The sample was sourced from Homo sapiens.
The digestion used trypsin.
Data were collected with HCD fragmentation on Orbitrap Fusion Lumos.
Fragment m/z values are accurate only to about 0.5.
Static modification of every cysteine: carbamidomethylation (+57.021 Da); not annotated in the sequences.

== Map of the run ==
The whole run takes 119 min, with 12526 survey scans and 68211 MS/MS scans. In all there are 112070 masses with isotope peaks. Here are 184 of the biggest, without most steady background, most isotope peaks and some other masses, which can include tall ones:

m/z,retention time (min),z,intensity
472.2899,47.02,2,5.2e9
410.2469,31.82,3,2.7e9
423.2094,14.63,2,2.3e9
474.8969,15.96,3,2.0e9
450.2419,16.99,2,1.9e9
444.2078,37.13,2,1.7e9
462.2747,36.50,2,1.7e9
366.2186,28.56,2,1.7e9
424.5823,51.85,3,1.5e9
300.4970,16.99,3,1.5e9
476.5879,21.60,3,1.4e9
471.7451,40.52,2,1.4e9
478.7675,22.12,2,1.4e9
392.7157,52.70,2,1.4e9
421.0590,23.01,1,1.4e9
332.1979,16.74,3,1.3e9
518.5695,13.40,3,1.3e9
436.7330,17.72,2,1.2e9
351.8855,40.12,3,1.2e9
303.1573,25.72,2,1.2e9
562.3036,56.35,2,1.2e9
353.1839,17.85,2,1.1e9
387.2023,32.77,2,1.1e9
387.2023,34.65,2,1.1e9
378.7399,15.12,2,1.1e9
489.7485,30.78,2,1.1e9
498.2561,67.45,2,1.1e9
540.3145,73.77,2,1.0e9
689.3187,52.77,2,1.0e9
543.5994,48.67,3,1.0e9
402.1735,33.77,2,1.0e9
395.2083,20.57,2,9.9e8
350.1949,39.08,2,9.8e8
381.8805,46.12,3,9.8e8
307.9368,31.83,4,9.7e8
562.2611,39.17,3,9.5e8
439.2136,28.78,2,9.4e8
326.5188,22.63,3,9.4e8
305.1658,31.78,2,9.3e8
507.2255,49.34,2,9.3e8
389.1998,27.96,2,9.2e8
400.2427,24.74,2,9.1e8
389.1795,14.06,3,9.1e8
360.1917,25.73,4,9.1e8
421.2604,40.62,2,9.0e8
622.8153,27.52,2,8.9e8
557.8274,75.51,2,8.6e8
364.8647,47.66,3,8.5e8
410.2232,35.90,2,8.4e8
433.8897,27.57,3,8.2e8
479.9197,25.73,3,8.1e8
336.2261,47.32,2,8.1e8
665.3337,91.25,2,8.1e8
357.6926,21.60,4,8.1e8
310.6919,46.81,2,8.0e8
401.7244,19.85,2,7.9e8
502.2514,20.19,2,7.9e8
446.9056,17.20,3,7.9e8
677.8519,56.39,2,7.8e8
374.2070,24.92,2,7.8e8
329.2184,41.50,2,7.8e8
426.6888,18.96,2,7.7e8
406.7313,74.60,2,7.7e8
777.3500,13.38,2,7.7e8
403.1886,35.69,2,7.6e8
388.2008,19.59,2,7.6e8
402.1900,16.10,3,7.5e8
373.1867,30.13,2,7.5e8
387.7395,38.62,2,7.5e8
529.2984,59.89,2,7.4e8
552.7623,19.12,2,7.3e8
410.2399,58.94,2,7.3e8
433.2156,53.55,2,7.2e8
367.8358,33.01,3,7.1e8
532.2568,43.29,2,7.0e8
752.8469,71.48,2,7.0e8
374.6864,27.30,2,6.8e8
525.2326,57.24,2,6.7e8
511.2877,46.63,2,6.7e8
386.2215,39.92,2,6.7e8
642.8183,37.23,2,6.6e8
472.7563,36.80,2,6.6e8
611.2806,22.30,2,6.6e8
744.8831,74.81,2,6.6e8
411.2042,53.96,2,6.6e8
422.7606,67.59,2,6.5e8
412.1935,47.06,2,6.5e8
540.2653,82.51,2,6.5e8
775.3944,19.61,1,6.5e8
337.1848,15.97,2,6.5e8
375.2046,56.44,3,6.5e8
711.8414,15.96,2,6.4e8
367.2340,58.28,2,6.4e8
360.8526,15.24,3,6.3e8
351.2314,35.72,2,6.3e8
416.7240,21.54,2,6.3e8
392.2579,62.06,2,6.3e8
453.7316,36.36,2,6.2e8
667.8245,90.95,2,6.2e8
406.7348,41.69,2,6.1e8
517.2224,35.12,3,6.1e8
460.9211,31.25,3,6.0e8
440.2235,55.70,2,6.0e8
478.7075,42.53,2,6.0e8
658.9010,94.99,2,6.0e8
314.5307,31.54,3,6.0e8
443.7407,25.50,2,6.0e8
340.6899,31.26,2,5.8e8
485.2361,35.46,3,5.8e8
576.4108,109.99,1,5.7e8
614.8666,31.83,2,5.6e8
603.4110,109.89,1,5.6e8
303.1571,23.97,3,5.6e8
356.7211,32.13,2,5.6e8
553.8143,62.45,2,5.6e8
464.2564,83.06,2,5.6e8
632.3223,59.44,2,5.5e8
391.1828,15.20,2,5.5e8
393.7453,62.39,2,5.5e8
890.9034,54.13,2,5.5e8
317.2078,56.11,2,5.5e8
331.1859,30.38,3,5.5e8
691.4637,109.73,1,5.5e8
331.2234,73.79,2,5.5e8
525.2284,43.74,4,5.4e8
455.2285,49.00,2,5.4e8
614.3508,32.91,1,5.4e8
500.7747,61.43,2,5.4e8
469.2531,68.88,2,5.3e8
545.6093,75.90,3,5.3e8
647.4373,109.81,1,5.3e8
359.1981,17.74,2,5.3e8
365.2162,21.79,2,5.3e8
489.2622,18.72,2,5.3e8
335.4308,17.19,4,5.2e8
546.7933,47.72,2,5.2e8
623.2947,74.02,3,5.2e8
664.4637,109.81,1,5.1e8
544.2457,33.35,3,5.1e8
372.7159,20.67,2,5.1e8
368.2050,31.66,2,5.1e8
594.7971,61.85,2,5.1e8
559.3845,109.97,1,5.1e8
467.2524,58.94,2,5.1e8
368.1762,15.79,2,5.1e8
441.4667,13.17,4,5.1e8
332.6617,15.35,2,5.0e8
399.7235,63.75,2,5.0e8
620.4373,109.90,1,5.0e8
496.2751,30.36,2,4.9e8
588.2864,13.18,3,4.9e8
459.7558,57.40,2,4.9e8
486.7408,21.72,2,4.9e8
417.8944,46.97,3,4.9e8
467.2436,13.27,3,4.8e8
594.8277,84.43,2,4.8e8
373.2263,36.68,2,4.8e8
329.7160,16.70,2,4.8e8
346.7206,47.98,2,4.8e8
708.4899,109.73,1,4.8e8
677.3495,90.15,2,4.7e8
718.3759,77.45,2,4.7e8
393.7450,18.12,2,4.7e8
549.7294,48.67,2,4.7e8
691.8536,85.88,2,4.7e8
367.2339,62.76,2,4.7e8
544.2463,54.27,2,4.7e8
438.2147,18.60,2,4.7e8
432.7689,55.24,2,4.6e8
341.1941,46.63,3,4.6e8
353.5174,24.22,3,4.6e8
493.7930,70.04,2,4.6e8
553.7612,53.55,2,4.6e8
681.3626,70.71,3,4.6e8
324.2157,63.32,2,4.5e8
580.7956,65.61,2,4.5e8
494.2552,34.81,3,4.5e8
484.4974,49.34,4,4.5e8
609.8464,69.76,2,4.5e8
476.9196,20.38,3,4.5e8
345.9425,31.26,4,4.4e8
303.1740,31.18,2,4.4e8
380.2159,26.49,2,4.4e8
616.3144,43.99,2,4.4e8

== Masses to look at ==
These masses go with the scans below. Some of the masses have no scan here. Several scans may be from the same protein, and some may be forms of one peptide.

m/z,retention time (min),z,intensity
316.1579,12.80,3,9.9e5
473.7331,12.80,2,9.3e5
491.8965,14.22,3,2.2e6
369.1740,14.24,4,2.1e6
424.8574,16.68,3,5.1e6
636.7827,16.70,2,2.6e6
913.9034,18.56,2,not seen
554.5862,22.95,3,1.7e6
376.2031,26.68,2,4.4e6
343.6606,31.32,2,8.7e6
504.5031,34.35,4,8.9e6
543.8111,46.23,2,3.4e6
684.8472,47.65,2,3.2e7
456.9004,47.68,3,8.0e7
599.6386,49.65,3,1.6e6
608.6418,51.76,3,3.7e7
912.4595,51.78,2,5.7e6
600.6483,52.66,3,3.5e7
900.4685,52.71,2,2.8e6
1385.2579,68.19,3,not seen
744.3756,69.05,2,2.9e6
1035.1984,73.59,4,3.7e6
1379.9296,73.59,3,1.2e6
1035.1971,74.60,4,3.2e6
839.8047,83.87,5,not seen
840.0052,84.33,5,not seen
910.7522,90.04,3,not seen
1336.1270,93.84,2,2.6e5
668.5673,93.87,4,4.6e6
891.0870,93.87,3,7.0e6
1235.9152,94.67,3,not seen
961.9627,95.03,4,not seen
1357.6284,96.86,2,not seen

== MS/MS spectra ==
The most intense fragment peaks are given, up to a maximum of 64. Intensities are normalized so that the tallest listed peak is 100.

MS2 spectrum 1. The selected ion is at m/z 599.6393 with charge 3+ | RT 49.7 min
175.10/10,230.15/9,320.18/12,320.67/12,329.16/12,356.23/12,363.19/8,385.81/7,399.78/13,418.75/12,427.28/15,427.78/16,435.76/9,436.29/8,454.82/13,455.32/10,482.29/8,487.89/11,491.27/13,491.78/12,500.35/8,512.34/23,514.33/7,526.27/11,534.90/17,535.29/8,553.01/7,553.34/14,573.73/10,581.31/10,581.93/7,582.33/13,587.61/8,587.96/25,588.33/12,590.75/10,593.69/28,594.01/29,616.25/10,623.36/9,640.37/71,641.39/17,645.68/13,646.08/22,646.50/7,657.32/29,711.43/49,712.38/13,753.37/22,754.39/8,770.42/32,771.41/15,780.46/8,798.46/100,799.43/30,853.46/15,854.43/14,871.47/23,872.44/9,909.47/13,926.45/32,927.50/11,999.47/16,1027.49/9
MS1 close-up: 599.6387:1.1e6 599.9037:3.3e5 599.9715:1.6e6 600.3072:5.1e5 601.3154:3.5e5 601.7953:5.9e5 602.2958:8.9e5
Assignments: y1 175.10, b5^2 329.16, y6^2 356.23, b6^2 385.81, y7^2 399.78, b7-H2O^2 427.28, b7^2 436.29, b8-H2O^2 491.27, b8^2 500.35, y4 512.34, b9-H2O^2 534.90, prec-H2O^3 594.01, y5-NH3 623.36, y5 640.37, y5 isotope 641.39, b5 657.32, y6 711.43, y6 isotope 712.38, b6-NH3 753.37, b6-NH3 isotope 754.39, b6 770.42, b6 isotope 771.41, y7 798.46, y7 isotope 799.43, b7-H2O 853.46, b7 871.47, b7 isotope 872.44, y8-NH3 909.47, y8 926.45, y8 isotope 927.50, b8 999.47, y9 1027.49
Likeliest peptide: QQREDITQSAQH[Oxidation]ALR (confidence 70%)

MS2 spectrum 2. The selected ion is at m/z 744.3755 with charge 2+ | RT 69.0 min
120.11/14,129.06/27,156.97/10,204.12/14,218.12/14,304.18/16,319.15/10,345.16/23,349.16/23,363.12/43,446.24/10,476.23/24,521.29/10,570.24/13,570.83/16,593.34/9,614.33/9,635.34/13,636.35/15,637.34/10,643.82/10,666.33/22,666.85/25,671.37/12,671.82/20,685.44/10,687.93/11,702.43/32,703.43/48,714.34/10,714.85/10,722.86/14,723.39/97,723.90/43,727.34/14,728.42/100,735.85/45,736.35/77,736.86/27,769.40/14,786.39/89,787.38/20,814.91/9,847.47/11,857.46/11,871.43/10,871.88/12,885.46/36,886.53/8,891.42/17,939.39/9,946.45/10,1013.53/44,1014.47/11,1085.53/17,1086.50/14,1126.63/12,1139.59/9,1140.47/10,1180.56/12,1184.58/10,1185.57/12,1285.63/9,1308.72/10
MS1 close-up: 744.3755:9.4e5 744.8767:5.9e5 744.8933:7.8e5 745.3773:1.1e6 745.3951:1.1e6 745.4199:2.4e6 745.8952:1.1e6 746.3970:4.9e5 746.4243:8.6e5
Assignments: imm. F 120.11, a1 or y1-H2O 129.06, b1 156.97, y2 218.12, b2 304.18, y3 349.16, b5-H2O 614.33, y11^2 666.33, prec-H2O^2 735.85, prec-NH3^2 736.35, b7-H2O 885.46, b7-H2O isotope 886.53, y9 1085.53, y9 isotope 1086.50, b9 1139.59, y10 1184.58
Likeliest peptide: [Carbamyl]-IFVNDDRHVMAK (confidence 80%)

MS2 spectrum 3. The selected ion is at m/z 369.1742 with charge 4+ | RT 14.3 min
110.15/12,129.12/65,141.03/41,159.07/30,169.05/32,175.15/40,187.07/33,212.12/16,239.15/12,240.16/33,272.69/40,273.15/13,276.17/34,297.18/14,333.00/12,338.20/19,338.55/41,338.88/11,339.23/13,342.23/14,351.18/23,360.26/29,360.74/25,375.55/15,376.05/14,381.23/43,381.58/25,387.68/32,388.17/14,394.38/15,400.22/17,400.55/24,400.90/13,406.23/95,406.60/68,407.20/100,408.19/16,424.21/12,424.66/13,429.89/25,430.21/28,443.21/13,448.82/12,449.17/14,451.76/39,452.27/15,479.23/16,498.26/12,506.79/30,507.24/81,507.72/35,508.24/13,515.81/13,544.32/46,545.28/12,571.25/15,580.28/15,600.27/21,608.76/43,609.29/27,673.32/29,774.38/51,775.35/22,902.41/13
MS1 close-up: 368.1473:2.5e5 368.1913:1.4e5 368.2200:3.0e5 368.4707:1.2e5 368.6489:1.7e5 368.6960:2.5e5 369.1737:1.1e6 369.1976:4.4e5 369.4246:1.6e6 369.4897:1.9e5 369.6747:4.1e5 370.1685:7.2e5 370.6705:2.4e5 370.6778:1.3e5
Assignments: imm. H 110.15, a2 159.07, b2-H2O 169.05, y1 175.15, b2 187.07, y4^2 272.69, y2 276.17, b4-H2O 297.18, y6^2 387.68, y10^3 406.23, y3 407.20, y3 isotope 408.19, y11^3 430.21, y12^3 449.17, y7^2 451.76, y8^2 515.81, y4 544.32, y4 isotope 545.28, y9^2 580.28, y10^2 608.76, y5 673.32, y6 774.38, y6 isotope 775.35, y7 902.41
Likeliest peptide: EGAGEQKTEHMTR (confidence 99%)

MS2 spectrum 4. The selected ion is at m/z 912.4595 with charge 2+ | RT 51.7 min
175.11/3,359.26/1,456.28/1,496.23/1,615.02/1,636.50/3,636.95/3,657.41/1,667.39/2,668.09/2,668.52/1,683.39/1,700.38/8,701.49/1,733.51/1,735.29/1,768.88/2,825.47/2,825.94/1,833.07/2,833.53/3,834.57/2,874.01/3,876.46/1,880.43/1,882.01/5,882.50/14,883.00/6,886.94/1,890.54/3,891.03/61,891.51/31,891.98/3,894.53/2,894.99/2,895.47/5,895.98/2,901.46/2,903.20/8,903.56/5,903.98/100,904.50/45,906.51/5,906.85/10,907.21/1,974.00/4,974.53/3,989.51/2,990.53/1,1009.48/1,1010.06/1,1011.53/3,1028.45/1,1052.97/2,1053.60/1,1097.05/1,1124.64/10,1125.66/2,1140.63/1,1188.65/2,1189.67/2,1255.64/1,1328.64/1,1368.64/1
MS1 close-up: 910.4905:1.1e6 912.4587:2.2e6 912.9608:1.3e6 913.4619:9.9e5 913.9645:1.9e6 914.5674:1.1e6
Assignments: y1 175.11, b5 700.38, b5 isotope 701.49, b13^2 768.88, prec-H2O^2 903.56, y9 1011.53, y10 1124.64, y10 isotope 1125.66
Likeliest peptide: [Carbamyl]-QQREDITQSAQHALR (confidence 65%)

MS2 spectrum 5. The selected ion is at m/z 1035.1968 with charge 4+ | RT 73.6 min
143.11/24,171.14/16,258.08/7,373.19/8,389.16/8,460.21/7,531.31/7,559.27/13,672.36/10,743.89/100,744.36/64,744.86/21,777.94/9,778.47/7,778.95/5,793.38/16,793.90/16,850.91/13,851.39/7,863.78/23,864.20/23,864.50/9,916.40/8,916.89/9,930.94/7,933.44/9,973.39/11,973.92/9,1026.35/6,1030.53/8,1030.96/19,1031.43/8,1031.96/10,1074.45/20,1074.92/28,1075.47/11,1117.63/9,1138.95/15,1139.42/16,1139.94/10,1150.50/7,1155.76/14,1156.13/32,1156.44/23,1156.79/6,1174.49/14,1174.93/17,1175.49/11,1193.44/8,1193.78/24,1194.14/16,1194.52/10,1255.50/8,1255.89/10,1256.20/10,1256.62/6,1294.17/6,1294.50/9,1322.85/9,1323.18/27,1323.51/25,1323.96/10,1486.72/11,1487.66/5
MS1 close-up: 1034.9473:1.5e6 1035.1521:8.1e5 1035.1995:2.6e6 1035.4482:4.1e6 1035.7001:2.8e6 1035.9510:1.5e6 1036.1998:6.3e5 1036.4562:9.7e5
Assignments: a2 143.11, b2 171.14, b4 373.19, a5 531.31, b5 559.27, b6 672.36, y14^2 743.89, y15^2 793.38, y16^2 850.91, b17^2 930.94, y9 933.44, y18^2 973.39, y10-NH3 or y19^2 1031.43, y20^2 1074.45, y31^3 1117.63, y21^2 1139.42, y32^3 1156.13, b10-NH3 1156.44, y22^2 1174.93, y33^3 1193.78, y34^3 1255.89, y36^3 1323.18, y14 1486.72
Likeliest peptide: AVSDWIDEQEKGSSEQAESDNMDVPPEDDSKEGAGEQK with an M+1 precursor (confidence 85%)

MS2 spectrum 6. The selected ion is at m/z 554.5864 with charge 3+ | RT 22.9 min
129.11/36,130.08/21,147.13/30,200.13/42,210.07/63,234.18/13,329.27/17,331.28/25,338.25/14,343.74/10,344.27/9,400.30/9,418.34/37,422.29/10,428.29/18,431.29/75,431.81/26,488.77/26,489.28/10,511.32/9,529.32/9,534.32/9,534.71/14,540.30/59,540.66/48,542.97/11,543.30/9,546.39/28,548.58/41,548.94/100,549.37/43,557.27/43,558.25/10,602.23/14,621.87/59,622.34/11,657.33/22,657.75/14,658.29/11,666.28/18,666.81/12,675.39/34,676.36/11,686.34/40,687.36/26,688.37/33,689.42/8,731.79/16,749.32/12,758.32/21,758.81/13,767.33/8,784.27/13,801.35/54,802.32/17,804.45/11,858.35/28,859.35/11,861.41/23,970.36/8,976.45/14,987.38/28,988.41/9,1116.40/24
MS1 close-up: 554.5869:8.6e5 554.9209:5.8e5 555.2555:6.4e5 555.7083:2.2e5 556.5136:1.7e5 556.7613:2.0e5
Assignments: y1-H2O 129.11, y1 147.13, b1 200.13, y2 234.18, y3 331.28, y6^2 338.25, b5^2 343.74, a3 or y4-H2O 400.30, y4 418.34, b3 428.29, y8^2 431.29, y9^2 488.77, y5-NH3 or a4 529.32, y5 546.39, prec-H2O^3 548.94, b4 557.27, b4 isotope 558.25, y6-H2O or b11-H2O^2 657.33, b11^2 666.28, y6 675.39, y6 isotope 676.36, b5 686.34, y13^2 731.79, b13-H2O^2 749.32, b13^2 758.32, b6-NH3 784.27, b6 801.35, b6 isotope 802.32, y7 804.45, b7 858.35, b7 isotope 859.35, y8 861.41, y9 976.45, b8 987.38, b8 isotope 988.41, b9 1116.40
Likeliest peptide: [Carbamyl]-RPMEEDGEEKSPSK (confidence 85%)

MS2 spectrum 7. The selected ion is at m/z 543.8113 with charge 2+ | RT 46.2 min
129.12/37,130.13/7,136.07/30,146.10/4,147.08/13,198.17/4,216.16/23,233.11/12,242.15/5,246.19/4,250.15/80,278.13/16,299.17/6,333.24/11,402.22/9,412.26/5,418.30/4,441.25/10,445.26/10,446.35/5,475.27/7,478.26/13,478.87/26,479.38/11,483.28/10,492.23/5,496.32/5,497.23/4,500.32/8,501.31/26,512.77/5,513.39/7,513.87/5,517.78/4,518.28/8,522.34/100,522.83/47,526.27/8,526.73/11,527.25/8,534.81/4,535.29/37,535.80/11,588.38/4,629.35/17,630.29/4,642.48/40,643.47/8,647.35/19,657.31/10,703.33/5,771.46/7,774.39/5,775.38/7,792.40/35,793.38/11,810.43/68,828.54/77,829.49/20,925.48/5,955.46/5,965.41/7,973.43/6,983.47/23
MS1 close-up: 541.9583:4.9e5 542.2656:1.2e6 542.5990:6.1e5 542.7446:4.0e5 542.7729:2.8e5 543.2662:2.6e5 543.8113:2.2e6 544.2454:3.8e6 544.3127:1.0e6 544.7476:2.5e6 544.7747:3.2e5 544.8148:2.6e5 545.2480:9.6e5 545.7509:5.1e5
Assignments: y1-H2O 129.12, y1 147.08, b2-NH3 242.15, y2 246.19, b3-NH3 299.17, y3 333.24, b4 445.26, y9^2 478.87, prec-H2O^2 535.29, y6 642.48, y6 isotope 643.47, y7 771.46, y8 828.54, y8 isotope 829.49
Likeliest peptide: [Carbamyl]-SKGEPVISVK (confidence 80%) / SK[Carbamyl]GEPVISVK (confidence 5%)
The doubt is over which residue is modified.

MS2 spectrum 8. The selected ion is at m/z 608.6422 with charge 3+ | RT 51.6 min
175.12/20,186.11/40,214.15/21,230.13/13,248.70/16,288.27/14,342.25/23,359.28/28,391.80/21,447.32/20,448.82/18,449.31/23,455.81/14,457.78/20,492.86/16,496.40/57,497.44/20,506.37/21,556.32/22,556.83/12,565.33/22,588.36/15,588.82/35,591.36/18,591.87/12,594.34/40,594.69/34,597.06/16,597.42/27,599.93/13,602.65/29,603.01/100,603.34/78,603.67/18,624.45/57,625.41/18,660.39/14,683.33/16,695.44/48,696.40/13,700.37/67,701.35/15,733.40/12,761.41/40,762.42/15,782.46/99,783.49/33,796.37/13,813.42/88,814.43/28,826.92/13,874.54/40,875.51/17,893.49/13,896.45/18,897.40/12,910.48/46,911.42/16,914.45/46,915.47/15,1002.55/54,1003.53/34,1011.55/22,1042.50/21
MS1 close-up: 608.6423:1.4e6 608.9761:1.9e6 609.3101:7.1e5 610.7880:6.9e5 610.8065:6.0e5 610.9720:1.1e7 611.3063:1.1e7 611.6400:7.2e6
Assignments: y1 175.12, y4^2 248.70, y2 288.27, y3-NH3 342.25, y3 359.28, y7^2 391.80, b7-H2O^2 448.82, y8^2 455.81, b7^2 457.78, y4 496.40, y4 isotope 497.44, y9^2 506.37, b9-H2O^2 556.32, b9^2 565.33, b10-H2O^2 591.87, prec-H2O^3 603.01, y5 624.45, y5 isotope 625.41, b5-NH3 683.33, y6 695.44, y6 isotope 696.40, b5 700.37, b5 isotope 701.35, b12^2 733.40, y7 782.46, y7 isotope 783.49, b6-NH3 796.37, b6 813.42, b6 isotope 814.43, y14^2 826.92, y8-NH3 893.49, b7-H2O 896.45, b7-H2O isotope 897.40, y8 910.48, y8 isotope 911.42, b7 914.45, b7 isotope 915.47, y9 1011.55, b8 1042.50
Likeliest peptide: [Carbamyl]-QQREDITQSAQHALR (confidence 85%)

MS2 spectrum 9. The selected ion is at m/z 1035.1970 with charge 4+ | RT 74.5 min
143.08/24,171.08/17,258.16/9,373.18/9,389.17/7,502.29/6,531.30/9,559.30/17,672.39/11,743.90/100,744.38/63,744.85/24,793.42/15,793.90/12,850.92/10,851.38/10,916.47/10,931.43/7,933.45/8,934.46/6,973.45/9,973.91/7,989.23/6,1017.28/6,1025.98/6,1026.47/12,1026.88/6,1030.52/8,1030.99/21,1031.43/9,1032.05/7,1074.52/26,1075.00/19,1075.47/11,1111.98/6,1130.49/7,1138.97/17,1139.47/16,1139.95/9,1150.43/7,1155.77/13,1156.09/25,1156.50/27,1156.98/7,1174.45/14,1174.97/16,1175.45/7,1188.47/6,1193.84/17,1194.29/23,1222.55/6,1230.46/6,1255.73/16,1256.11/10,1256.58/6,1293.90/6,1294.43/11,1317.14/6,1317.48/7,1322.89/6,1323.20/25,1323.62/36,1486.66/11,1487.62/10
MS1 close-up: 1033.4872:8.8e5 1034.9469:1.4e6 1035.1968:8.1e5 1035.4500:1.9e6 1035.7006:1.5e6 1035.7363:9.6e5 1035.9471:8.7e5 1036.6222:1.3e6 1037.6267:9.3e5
Assignments: a2 143.08, b2 171.08, b3 258.16, b4 373.18, a5 531.30, b5 559.30, b6 672.39, y14^2 743.90, y15^2 793.42, y16^2 850.92, y9 933.45, y18^2 973.45, b9-H2O 1026.47, y19^2 1030.99, y20^2 1074.52, y21^2 1138.97, y32^3 1156.09, b10-NH3 1156.50, y22^2 1174.97, y33^3 1193.84, y34^3 1255.73, y36^3 1323.20, y14 1486.66
Likeliest peptide: AVSDWIDEQEKGSSEQAESDNMDVPPEDDSKEGAGEQK with an M+1 precursor (confidence 85%)

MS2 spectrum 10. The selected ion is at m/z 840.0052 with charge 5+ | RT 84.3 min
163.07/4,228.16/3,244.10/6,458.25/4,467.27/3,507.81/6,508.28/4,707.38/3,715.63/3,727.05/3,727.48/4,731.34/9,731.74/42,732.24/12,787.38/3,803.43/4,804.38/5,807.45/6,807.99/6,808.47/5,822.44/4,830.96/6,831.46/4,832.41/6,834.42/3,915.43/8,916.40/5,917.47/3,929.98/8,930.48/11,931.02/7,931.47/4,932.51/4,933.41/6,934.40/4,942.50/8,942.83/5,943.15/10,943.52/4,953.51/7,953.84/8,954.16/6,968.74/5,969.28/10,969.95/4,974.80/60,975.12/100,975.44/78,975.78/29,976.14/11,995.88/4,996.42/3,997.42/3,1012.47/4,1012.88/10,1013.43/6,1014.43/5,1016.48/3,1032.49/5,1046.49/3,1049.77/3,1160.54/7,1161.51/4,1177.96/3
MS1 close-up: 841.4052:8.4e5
Assignments: b2 244.10, y13^2 731.74, y7-NH3 787.38, y7 804.38, b7 832.41, b8-H2O 915.43, b8 933.41, b8 isotope 934.40, y26-NH3^3 or y26-H2O^3 969.28, y26^3 975.12, y27^3 1012.88, b9 1032.49, y18^2 1046.49, b10 1160.54, b10 isotope 1161.51
Likeliest peptide: NENPVDYTVQIPPSTTYAITPM[Oxidation]KRPMEEDGEEKSPSK with an M+1 precursor (confidence 60%) / NENPVDYTVQIPPSTTYAITPMKRPM[Oxidation]EEDGEEKSPSK with an M+1 precursor (confidence 30%)
The doubt is over which residue is modified.

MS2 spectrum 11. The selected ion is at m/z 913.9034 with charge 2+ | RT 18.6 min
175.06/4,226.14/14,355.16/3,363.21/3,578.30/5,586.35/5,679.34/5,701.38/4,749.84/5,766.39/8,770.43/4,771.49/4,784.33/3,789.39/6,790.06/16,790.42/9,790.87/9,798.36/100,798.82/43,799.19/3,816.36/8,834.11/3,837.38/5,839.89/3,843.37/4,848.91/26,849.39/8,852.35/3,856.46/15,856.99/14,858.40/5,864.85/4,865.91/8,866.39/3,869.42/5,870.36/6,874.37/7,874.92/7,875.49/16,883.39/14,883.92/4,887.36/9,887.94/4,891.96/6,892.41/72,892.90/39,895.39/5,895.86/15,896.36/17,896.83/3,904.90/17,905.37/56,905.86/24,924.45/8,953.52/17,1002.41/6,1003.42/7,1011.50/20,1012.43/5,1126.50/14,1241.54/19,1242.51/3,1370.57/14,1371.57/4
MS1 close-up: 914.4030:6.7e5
Assignments: y1 175.06, y3 363.21, y5 578.30, b5 586.35, y6 679.34, b6 701.38, y14^2 749.84, y7 766.39, y15-H2O^2 789.39, y15^2 798.82, b7 816.36, y8 837.38, y16-H2O^2 839.89, y16^2 848.91, prec-H2O^2 905.37, prec-NH3^2 905.86, y9 924.45, y10 1011.50, y10 isotope 1012.43, y11 1126.50, y12 1241.54, y12 isotope 1242.51, y13 1370.57, y13 isotope 1371.57
Likeliest peptide: [Carbamyl]-STPKEDDSSASTSQSTR (confidence 85%)

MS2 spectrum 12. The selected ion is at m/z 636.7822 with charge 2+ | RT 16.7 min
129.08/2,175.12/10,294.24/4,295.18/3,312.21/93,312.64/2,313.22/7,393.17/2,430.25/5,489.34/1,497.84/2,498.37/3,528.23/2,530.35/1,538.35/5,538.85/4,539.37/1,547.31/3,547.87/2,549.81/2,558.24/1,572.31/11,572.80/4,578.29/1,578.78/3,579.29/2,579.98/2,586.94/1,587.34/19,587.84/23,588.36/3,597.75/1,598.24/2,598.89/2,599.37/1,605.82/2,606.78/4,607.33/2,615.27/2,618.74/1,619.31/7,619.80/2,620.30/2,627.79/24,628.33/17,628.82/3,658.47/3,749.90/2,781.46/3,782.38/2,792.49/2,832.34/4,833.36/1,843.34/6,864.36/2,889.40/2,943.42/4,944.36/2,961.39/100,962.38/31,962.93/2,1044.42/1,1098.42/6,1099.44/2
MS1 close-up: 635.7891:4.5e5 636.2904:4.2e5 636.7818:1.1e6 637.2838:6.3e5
Assignments: y1 175.12, y2-H2O 294.24, y2 312.21, b4 430.25, y10^2 572.31, y5 615.27, prec-H2O^2 627.79, y7 843.34, b9-H2O 943.42, b9 961.39, b9 isotope 962.38, b10 1098.42, b10 isotope 1099.44
Likeliest peptide: EGSRPMMGDHR (confidence 99%)

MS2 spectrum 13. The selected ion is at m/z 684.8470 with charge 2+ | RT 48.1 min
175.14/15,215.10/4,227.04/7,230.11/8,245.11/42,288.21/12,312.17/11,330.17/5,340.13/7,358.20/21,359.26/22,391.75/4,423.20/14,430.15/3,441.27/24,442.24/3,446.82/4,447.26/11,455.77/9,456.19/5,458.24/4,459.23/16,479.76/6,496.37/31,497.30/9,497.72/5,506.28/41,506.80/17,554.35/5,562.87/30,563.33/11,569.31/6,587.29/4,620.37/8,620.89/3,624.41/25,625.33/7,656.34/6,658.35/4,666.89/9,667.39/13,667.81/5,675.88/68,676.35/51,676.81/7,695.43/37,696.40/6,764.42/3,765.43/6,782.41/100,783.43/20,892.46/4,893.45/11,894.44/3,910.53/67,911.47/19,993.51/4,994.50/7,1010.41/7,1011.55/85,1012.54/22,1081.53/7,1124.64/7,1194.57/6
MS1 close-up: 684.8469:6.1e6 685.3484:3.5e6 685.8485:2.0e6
Compared with scan 8, the neutral mass is about 455.23 Da lighter. The peaks in common include scan 8's y5, y6, y7, y7^2, y8, y8^2, y9 and y9^2. Moved by the same mass: scan 8's b5 to 245.11 (b2 here), b6 to 358.20 (b3 here), b7 to 459.23 (b4 here), b8 to 587.29 (b5 here).
Assignments: y1 175.14, b2-H2O 227.04, b2 245.11, y2 288.21, a3 330.17, b3-H2O 340.13, b3 358.20, y3 359.26, y7^2 391.75, b4-H2O 441.27, y8-H2O^2 446.82, y8^2 455.77, b4 459.23, y4 496.37, y4 isotope 497.30, y9^2 506.28, y10^2 562.87, b5-H2O 569.31, b5 587.29, y11^2 620.37, y5 624.41, y5 isotope 625.33, b6-H2O 656.34, prec-H2O^2 675.88, y6 695.43, y6 isotope 696.40, y7-H2O 764.42, y7-NH3 765.43, y7 782.41, y7 isotope 783.43, y8-H2O 892.46, y8-NH3 893.45, y8-NH3 isotope 894.44, y8 910.53, y8 isotope 911.47, y9-NH3 994.50, b9 1010.41, y9 1011.55, y9 isotope 1012.54, b10 1081.53, y10 1124.64, b11 1194.57
Likeliest peptide: EDITQSAQHALR (confidence 99%)

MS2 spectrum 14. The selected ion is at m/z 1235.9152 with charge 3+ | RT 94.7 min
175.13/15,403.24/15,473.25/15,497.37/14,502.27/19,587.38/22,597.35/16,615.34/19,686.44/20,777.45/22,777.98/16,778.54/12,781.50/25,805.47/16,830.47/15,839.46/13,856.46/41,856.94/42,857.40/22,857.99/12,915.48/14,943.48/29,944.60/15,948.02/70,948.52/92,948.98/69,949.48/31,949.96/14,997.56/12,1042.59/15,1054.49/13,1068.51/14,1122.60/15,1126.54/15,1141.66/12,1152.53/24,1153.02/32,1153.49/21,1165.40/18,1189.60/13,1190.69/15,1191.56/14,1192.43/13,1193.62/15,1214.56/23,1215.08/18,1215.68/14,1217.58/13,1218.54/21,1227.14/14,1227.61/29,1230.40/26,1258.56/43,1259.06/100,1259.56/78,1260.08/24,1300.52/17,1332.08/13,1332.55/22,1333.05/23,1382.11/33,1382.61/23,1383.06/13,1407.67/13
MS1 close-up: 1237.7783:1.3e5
Assignments: y1 175.13, y3 403.24, b4 502.27, y5 597.35, b5 615.34, b6 686.44, y7 781.50, b8 830.47, y15^2 856.46, a9 or y25-H2O^3 915.48, b9 943.48, b9 isotope 944.60, y9 or b19^2 997.56, b10 1042.59, y10 1068.51, y21^2 1153.02, b11 1189.60, b22^2 1190.69, y23^2 1259.06, y24^2 1332.55, y25^2 1382.11
Likeliest peptide: VLECLASGIVM[Oxidation]PDGSGIYDPCEKEATDAIGHLDR with an M+1 precursor (confidence 90%)

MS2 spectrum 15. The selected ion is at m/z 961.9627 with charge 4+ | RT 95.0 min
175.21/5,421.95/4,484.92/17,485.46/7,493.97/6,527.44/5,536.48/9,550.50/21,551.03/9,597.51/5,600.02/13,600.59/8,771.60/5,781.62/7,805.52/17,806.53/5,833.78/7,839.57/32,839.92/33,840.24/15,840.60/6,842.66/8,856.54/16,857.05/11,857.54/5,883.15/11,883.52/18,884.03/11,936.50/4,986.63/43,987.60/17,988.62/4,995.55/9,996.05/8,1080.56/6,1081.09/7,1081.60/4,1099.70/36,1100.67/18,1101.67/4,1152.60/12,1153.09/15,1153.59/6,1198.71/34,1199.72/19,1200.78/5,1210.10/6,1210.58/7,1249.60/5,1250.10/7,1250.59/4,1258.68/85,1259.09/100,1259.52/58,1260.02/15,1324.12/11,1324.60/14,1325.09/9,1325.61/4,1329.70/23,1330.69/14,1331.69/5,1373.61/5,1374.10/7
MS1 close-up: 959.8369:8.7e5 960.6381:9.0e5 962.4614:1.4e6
Assignments: y1 175.21, b7^2 421.95, b9^2 493.97, b10^2 550.50, y5 597.51, b11^2 600.02, y7 781.62, y23^3 839.57, b7 842.66, y15^2 856.54, y24^3 883.15, b9 986.63, b9 isotope 987.60, y17^2 995.55, y19^2 1080.56, b10 1099.70, b10 isotope 1100.67, y21^2 1152.60, b11 1198.71, b11 isotope 1199.72, y22^2 1210.10, y23-H2O^2 1249.60, y23^2 1258.68, y24^2 1324.12, b12 1329.70, b12 isotope 1330.69, y25^2 1373.61
Likeliest peptide: RVLECLASGIVMPDGSGIYDPCEKEATDAIGHLDR (confidence 99%)

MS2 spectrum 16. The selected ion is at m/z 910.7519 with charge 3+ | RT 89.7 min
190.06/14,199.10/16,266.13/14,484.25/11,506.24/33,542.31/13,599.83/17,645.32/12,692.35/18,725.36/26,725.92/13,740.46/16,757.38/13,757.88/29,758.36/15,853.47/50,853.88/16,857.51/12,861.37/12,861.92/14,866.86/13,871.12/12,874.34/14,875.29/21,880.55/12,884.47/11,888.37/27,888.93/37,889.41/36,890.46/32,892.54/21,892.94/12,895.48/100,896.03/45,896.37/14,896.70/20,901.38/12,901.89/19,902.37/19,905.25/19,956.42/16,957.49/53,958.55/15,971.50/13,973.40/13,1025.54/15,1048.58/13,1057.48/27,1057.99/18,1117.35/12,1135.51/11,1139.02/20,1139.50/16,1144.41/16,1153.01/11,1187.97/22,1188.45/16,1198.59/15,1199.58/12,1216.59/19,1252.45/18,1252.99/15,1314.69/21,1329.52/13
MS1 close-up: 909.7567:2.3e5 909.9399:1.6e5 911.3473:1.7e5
Assignments: nothing assigned
Likeliest peptide: none found

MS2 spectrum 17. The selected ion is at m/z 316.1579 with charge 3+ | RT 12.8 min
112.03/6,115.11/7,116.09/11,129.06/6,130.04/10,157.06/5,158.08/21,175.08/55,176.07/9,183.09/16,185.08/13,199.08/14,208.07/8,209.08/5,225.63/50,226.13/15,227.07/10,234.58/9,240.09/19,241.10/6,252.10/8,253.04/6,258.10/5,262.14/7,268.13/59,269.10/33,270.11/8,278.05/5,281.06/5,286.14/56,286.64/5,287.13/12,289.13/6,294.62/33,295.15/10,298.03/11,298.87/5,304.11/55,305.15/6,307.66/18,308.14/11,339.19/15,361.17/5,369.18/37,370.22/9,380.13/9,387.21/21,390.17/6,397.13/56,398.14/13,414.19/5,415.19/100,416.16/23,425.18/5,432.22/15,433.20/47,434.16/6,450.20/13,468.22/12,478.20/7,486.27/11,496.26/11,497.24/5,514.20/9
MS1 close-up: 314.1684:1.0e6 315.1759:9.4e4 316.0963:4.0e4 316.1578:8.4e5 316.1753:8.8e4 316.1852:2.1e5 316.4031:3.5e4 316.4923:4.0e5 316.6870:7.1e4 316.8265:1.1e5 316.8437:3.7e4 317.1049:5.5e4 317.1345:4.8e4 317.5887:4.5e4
Assignments: y1-H2O 157.06, y1-NH3 158.08, y1 175.08, b2-H2O 268.13, b2 286.14, y2 304.11, b3-H2O 397.13, b3 415.19, y3 433.20, y3 isotope 434.16, b4-H2O 496.26, b4 514.20
Likeliest peptide: EREVEER (confidence 99%)

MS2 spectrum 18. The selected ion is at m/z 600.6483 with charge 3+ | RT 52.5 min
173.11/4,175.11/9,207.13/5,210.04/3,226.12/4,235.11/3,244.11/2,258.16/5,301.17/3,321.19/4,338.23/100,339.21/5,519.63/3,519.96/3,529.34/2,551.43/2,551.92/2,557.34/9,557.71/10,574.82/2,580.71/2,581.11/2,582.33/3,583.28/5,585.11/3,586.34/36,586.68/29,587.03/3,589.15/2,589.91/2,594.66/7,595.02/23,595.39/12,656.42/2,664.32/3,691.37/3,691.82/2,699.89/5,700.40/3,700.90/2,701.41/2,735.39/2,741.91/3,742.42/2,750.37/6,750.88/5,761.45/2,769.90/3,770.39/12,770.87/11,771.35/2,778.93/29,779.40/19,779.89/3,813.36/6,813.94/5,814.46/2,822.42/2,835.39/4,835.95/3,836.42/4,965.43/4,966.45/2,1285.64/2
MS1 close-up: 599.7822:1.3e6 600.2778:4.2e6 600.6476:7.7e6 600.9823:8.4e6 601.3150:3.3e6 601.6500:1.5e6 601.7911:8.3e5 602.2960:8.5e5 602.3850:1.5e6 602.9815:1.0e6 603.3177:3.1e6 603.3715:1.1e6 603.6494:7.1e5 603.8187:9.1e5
Assignments: y1 175.11, b2-H2O 226.12, b2 244.11, y4^2 258.16, b3 301.17, y10^2 529.34, y16^3 557.71, prec-H2O^3 595.02, y12^2 664.32, y13^2 699.89, y14^2 750.37, y15-NH3^2 or y15-H2O^2 770.39, y15^2 778.93, b16^2 813.36, b8-H2O 822.42, y16^2 835.39, b13 1285.64
Likeliest peptide: [Carbamyl]-SIGTANRPMGAGEALRR (confidence 90%)

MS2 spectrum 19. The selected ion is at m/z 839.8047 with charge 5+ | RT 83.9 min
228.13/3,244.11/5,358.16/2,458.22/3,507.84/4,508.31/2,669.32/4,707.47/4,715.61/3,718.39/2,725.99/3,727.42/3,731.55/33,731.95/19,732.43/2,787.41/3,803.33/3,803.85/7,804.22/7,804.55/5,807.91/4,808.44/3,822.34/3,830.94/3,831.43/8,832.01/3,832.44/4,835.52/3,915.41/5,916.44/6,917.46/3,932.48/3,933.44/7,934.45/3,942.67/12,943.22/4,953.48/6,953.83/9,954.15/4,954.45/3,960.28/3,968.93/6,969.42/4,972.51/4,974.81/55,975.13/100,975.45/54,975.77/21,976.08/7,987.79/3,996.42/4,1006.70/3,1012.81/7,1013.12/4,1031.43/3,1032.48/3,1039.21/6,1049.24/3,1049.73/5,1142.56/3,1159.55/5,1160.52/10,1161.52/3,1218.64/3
Assignments: b2 244.11, b3 358.16, b6 669.32, y13^2 731.95, y7-NH3 787.41, y7 804.55, b8-H2O 915.41, b8 933.44, b8 isotope 934.45, y25^3 942.67, y26^3 975.13, b10 1160.52, b10 isotope 1161.52
Likeliest peptide: NENPVDYTVQIPPSTTYAITPM[Oxidation]KRPMEEDGEEKSPSK (confidence 65%) / NENPVDYTVQIPPSTTYAITPMKRPM[Oxidation]EEDGEEKSPSK (confidence 25%)
The doubt is over which residue is modified.

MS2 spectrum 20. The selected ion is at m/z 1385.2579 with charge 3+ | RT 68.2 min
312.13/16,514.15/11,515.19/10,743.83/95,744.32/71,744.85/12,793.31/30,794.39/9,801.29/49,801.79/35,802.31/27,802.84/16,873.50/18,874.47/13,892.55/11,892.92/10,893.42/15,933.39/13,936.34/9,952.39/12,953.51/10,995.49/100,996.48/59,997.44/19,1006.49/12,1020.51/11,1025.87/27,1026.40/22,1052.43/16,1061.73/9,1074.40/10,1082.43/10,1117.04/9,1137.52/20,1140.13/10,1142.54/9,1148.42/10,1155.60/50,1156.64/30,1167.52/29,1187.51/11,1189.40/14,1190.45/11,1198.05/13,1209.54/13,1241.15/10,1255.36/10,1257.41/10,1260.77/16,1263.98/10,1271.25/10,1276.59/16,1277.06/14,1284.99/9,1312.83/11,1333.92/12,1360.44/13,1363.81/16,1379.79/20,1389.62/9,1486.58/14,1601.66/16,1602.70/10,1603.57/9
Assignments: y14^2 743.83, y15^2 793.31, y9 933.39, b18^2 995.49, b9-H2O 1026.40, y20^2 1082.43, b23^2 1284.99, b24^2 1333.92, y13 1389.62, y14 1486.58, b29-H2O^2 1601.66
Likeliest peptide: AVSDWIDEQEKGSSEQAESDNM[Oxidation]DVPPEDDSKEGAGEQK with an M+1 precursor (confidence 35%) / AVSDW[Oxidation]IDEQEKGSSEQAESDNMDVPPEDDSKEGAGEQK with an M+1 precursor (confidence 25%)
The doubt is over which residue is modified.

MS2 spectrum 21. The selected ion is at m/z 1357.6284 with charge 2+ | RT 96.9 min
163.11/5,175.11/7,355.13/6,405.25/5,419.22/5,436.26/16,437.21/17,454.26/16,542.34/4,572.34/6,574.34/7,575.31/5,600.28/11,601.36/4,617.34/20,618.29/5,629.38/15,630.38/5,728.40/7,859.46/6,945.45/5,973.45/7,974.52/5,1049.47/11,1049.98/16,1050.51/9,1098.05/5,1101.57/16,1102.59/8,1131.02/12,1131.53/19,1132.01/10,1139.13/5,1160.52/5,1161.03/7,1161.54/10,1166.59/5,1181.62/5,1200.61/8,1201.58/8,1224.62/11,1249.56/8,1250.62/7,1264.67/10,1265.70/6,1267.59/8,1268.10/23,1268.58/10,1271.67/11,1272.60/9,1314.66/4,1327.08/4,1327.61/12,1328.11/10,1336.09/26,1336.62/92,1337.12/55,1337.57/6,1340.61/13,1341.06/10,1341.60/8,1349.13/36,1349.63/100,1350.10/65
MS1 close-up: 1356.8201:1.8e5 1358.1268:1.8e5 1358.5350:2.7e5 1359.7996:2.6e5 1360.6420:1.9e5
Assignments: y1 175.11, b3 355.13, y3 405.25, b4-H2O 436.26, b4-NH3 437.21, b4 454.26, y4 542.34, b5-NH3 600.28, b5-NH3 isotope 601.36, b5 617.34, b5 isotope 618.29, y5 629.38, y5 isotope 630.38, y6 728.40, y7 859.46, y8 973.45, y8 isotope 974.52, y18^2 1049.47, y9 1101.57, y9 isotope 1102.59, y19^2 1131.02, y10 1200.61, b10 1201.58, y22^2 1267.59, y11 1271.67, y11 isotope 1272.60, b11 1314.66
Likeliest peptide: [Carbamyl]-HSSVYPTQEELEAVQNMVSHTER (confidence 80%)

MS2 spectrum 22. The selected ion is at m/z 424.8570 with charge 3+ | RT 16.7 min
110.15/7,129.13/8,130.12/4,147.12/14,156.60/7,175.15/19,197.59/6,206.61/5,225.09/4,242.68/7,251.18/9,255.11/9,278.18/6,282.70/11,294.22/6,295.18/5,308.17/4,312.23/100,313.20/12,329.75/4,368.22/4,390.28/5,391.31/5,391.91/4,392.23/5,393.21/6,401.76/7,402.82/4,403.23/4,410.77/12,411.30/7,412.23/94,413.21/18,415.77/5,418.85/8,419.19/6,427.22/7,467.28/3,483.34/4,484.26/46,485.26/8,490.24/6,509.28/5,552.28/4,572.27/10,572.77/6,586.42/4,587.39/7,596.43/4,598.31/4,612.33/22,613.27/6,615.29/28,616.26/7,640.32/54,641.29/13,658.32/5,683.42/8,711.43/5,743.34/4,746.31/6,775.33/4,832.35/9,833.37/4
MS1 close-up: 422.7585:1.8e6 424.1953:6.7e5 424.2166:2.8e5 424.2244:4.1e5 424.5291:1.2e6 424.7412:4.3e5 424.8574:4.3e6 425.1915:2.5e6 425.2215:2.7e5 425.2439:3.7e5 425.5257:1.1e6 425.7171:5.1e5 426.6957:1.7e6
The same neutral mass as scan 12, in a different charge state and at about the same time. Recurring here: that scan's y1, y2, y5 and y10^2.
Assignments: imm. H 110.15, y1 175.15, b5-H2O^2 255.11, y5^2 308.17, y2 312.23, b6^2 329.75, b4-H2O 412.23, b4-H2O isotope 413.21, y3 427.22, y4 484.26, y4 isotope 485.26, y10^2 572.27, y5 615.29, y5 isotope 616.26, b6-H2O 640.32, b6-H2O isotope 641.29, b6 658.32, y6 746.31
Likeliest peptide: EGSRPMMGDHR (confidence 99%)

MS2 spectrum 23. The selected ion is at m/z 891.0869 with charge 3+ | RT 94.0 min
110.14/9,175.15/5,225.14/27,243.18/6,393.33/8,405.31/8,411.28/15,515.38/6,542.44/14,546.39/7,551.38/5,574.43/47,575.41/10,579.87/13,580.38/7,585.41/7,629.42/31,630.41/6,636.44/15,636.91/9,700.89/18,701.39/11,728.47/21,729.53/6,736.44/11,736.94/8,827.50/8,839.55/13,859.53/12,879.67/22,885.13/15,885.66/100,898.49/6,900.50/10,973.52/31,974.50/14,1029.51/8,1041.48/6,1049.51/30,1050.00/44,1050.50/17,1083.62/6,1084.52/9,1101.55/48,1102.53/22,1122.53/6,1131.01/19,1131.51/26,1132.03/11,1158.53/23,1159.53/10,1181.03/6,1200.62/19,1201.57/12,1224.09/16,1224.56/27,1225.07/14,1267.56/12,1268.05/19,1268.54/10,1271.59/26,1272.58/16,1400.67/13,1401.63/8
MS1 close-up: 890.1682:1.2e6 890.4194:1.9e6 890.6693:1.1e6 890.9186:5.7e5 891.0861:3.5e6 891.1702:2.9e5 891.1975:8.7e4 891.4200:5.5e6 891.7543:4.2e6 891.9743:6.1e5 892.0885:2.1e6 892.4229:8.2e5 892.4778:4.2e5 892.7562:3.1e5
Assignments: imm. H 110.14, y1 175.15, b2 225.14, y3 405.31, b4 411.28, b9^2 515.38, a5 546.39, y9^2 551.38, b5 574.43, b5 isotope 575.41, b10^2 579.87, y5 629.42, y5 isotope 630.41, y11^2 or b11^2 636.44, y12^2 or b12^2 700.89, y6 728.47, y6 isotope 729.53, b13^2 736.44, y7 859.53, prec-H2O^3 885.13, b8 900.50, y8 973.52, y8 isotope 974.50, b9 1029.51, y18^2 1049.51, y9-H2O 1083.62, y9-NH3 1084.52, y9 1101.55, y9 isotope 1102.53, y19^2 1131.51, b10 1158.53, b10 isotope 1159.53, y20^2 1181.03, y10 1200.62, y10 isotope 1201.57, y21^2 1224.56, y22^2 1268.05, b11 or y11 1271.59, y12 or b12 1400.67
Likeliest peptide: HSSVYPTQEELEAVQNMVSHTER (confidence 99%)

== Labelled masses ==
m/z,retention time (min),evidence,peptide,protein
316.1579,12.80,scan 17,EREVEER,EIF4B
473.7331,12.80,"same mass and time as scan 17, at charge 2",EREVEER,EIF4B
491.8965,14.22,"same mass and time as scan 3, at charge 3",EGAGEQKTEHMTR,ILF3
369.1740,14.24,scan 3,EGAGEQKTEHMTR,ILF3
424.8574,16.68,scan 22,EGSRPMMGDHR,SAFB2
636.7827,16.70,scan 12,EGSRPMMGDHR,SAFB2
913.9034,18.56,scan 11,[Carbamyl]-STPKEDDSSASTSQSTR,EIF4B
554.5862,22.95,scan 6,[Carbamyl]-RPMEEDGEEKSPSK,ILF3
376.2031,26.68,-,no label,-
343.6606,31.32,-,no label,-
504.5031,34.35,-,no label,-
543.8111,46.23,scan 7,[Carbamyl]-SKGEPVISVK (site uncertain),SAFB2
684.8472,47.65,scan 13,EDITQSAQHALR,ILF3
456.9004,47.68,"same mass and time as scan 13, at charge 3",EDITQSAQHALR,ILF3
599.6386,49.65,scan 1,QQREDITQSAQH[Oxidation]ALR (uncertain),"ILF3, if the peptide is right"
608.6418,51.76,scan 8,[Carbamyl]-QQREDITQSAQHALR,ILF3
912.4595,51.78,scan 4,[Carbamyl]-QQREDITQSAQHALR (uncertain),"ILF3, if the peptide is right"
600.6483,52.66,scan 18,[Carbamyl]-SIGTANRPMGAGEALRR,ILF3
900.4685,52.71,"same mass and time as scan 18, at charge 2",[Carbamyl]-SIGTANRPMGAGEALRR,ILF3
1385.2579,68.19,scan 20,AVSDWIDEQEKGSSEQAESDNM[Oxidation]DVPPEDDSKEGAGEQK with an M+1 precursor (only a guess),"ILF3, if the peptide is right"
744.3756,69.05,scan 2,[Carbamyl]-IFVNDDRHVMAK (uncertain),"ILF3, if the peptide is right"
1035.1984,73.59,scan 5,AVSDWIDEQEKGSSEQAESDNMDVPPEDDSKEGAGEQK with an M+1 precursor,ILF3
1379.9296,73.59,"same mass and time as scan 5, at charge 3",AVSDWIDEQEKGSSEQAESDNMDVPPEDDSKEGAGEQK with an M+1 precursor,ILF3
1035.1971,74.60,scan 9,AVSDWIDEQEKGSSEQAESDNMDVPPEDDSKEGAGEQK with an M+1 precursor,ILF3
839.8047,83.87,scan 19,NENPVDYTVQIPPSTTYAITPM[Oxidation]KRPMEEDGEEKSPSK (site uncertain),ILF3
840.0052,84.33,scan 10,NENPVDYTVQIPPSTTYAITPM[Oxidation]KRPMEEDGEEKSPSK with an M+1 precursor (site uncertain),ILF3
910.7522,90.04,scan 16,no label,-
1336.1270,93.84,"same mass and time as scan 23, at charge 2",HSSVYPTQEELEAVQNMVSHTER,ILF3
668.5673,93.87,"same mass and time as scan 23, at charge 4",HSSVYPTQEELEAVQNMVSHTER,ILF3
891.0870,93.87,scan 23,HSSVYPTQEELEAVQNMVSHTER,ILF3
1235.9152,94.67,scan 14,VLECLASGIVM[Oxidation]PDGSGIYDPCEKEATDAIGHLDR with an M+1 precursor,ILF3
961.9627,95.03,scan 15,RVLECLASGIVMPDGSGIYDPCEKEATDAIGHLDR,ILF3
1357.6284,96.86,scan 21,[Carbamyl]-HSSVYPTQEELEAVQNMVSHTER (uncertain),"ILF3, if the peptide is right"

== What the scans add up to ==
- Scans 3, 5, 6, 8, 9, 10, 13, 14, 15, 18, 19 and 23: 10 peptides of Interleukin enhancer-binding factor 3 (ILF3, Q12906). These scans cover residues 18-40, 44-87, 258-323 and 349-385 of its 894 residues. Scans 1, 2, 4, 20 and 21 may belong here too.
- Scans 7, 12 and 22: 2 peptides of Scaffold attachment factor B2 (SAFB2, Q14151). These scans cover residues 577-586 and 785-795 of its 953 residues.
- Scans 11 and 17: 2 peptides of Eukaryotic translation initiation factor 4B (EIF4B, P23588). These scans cover residues 340-356 and 373-379 of its 611 residues.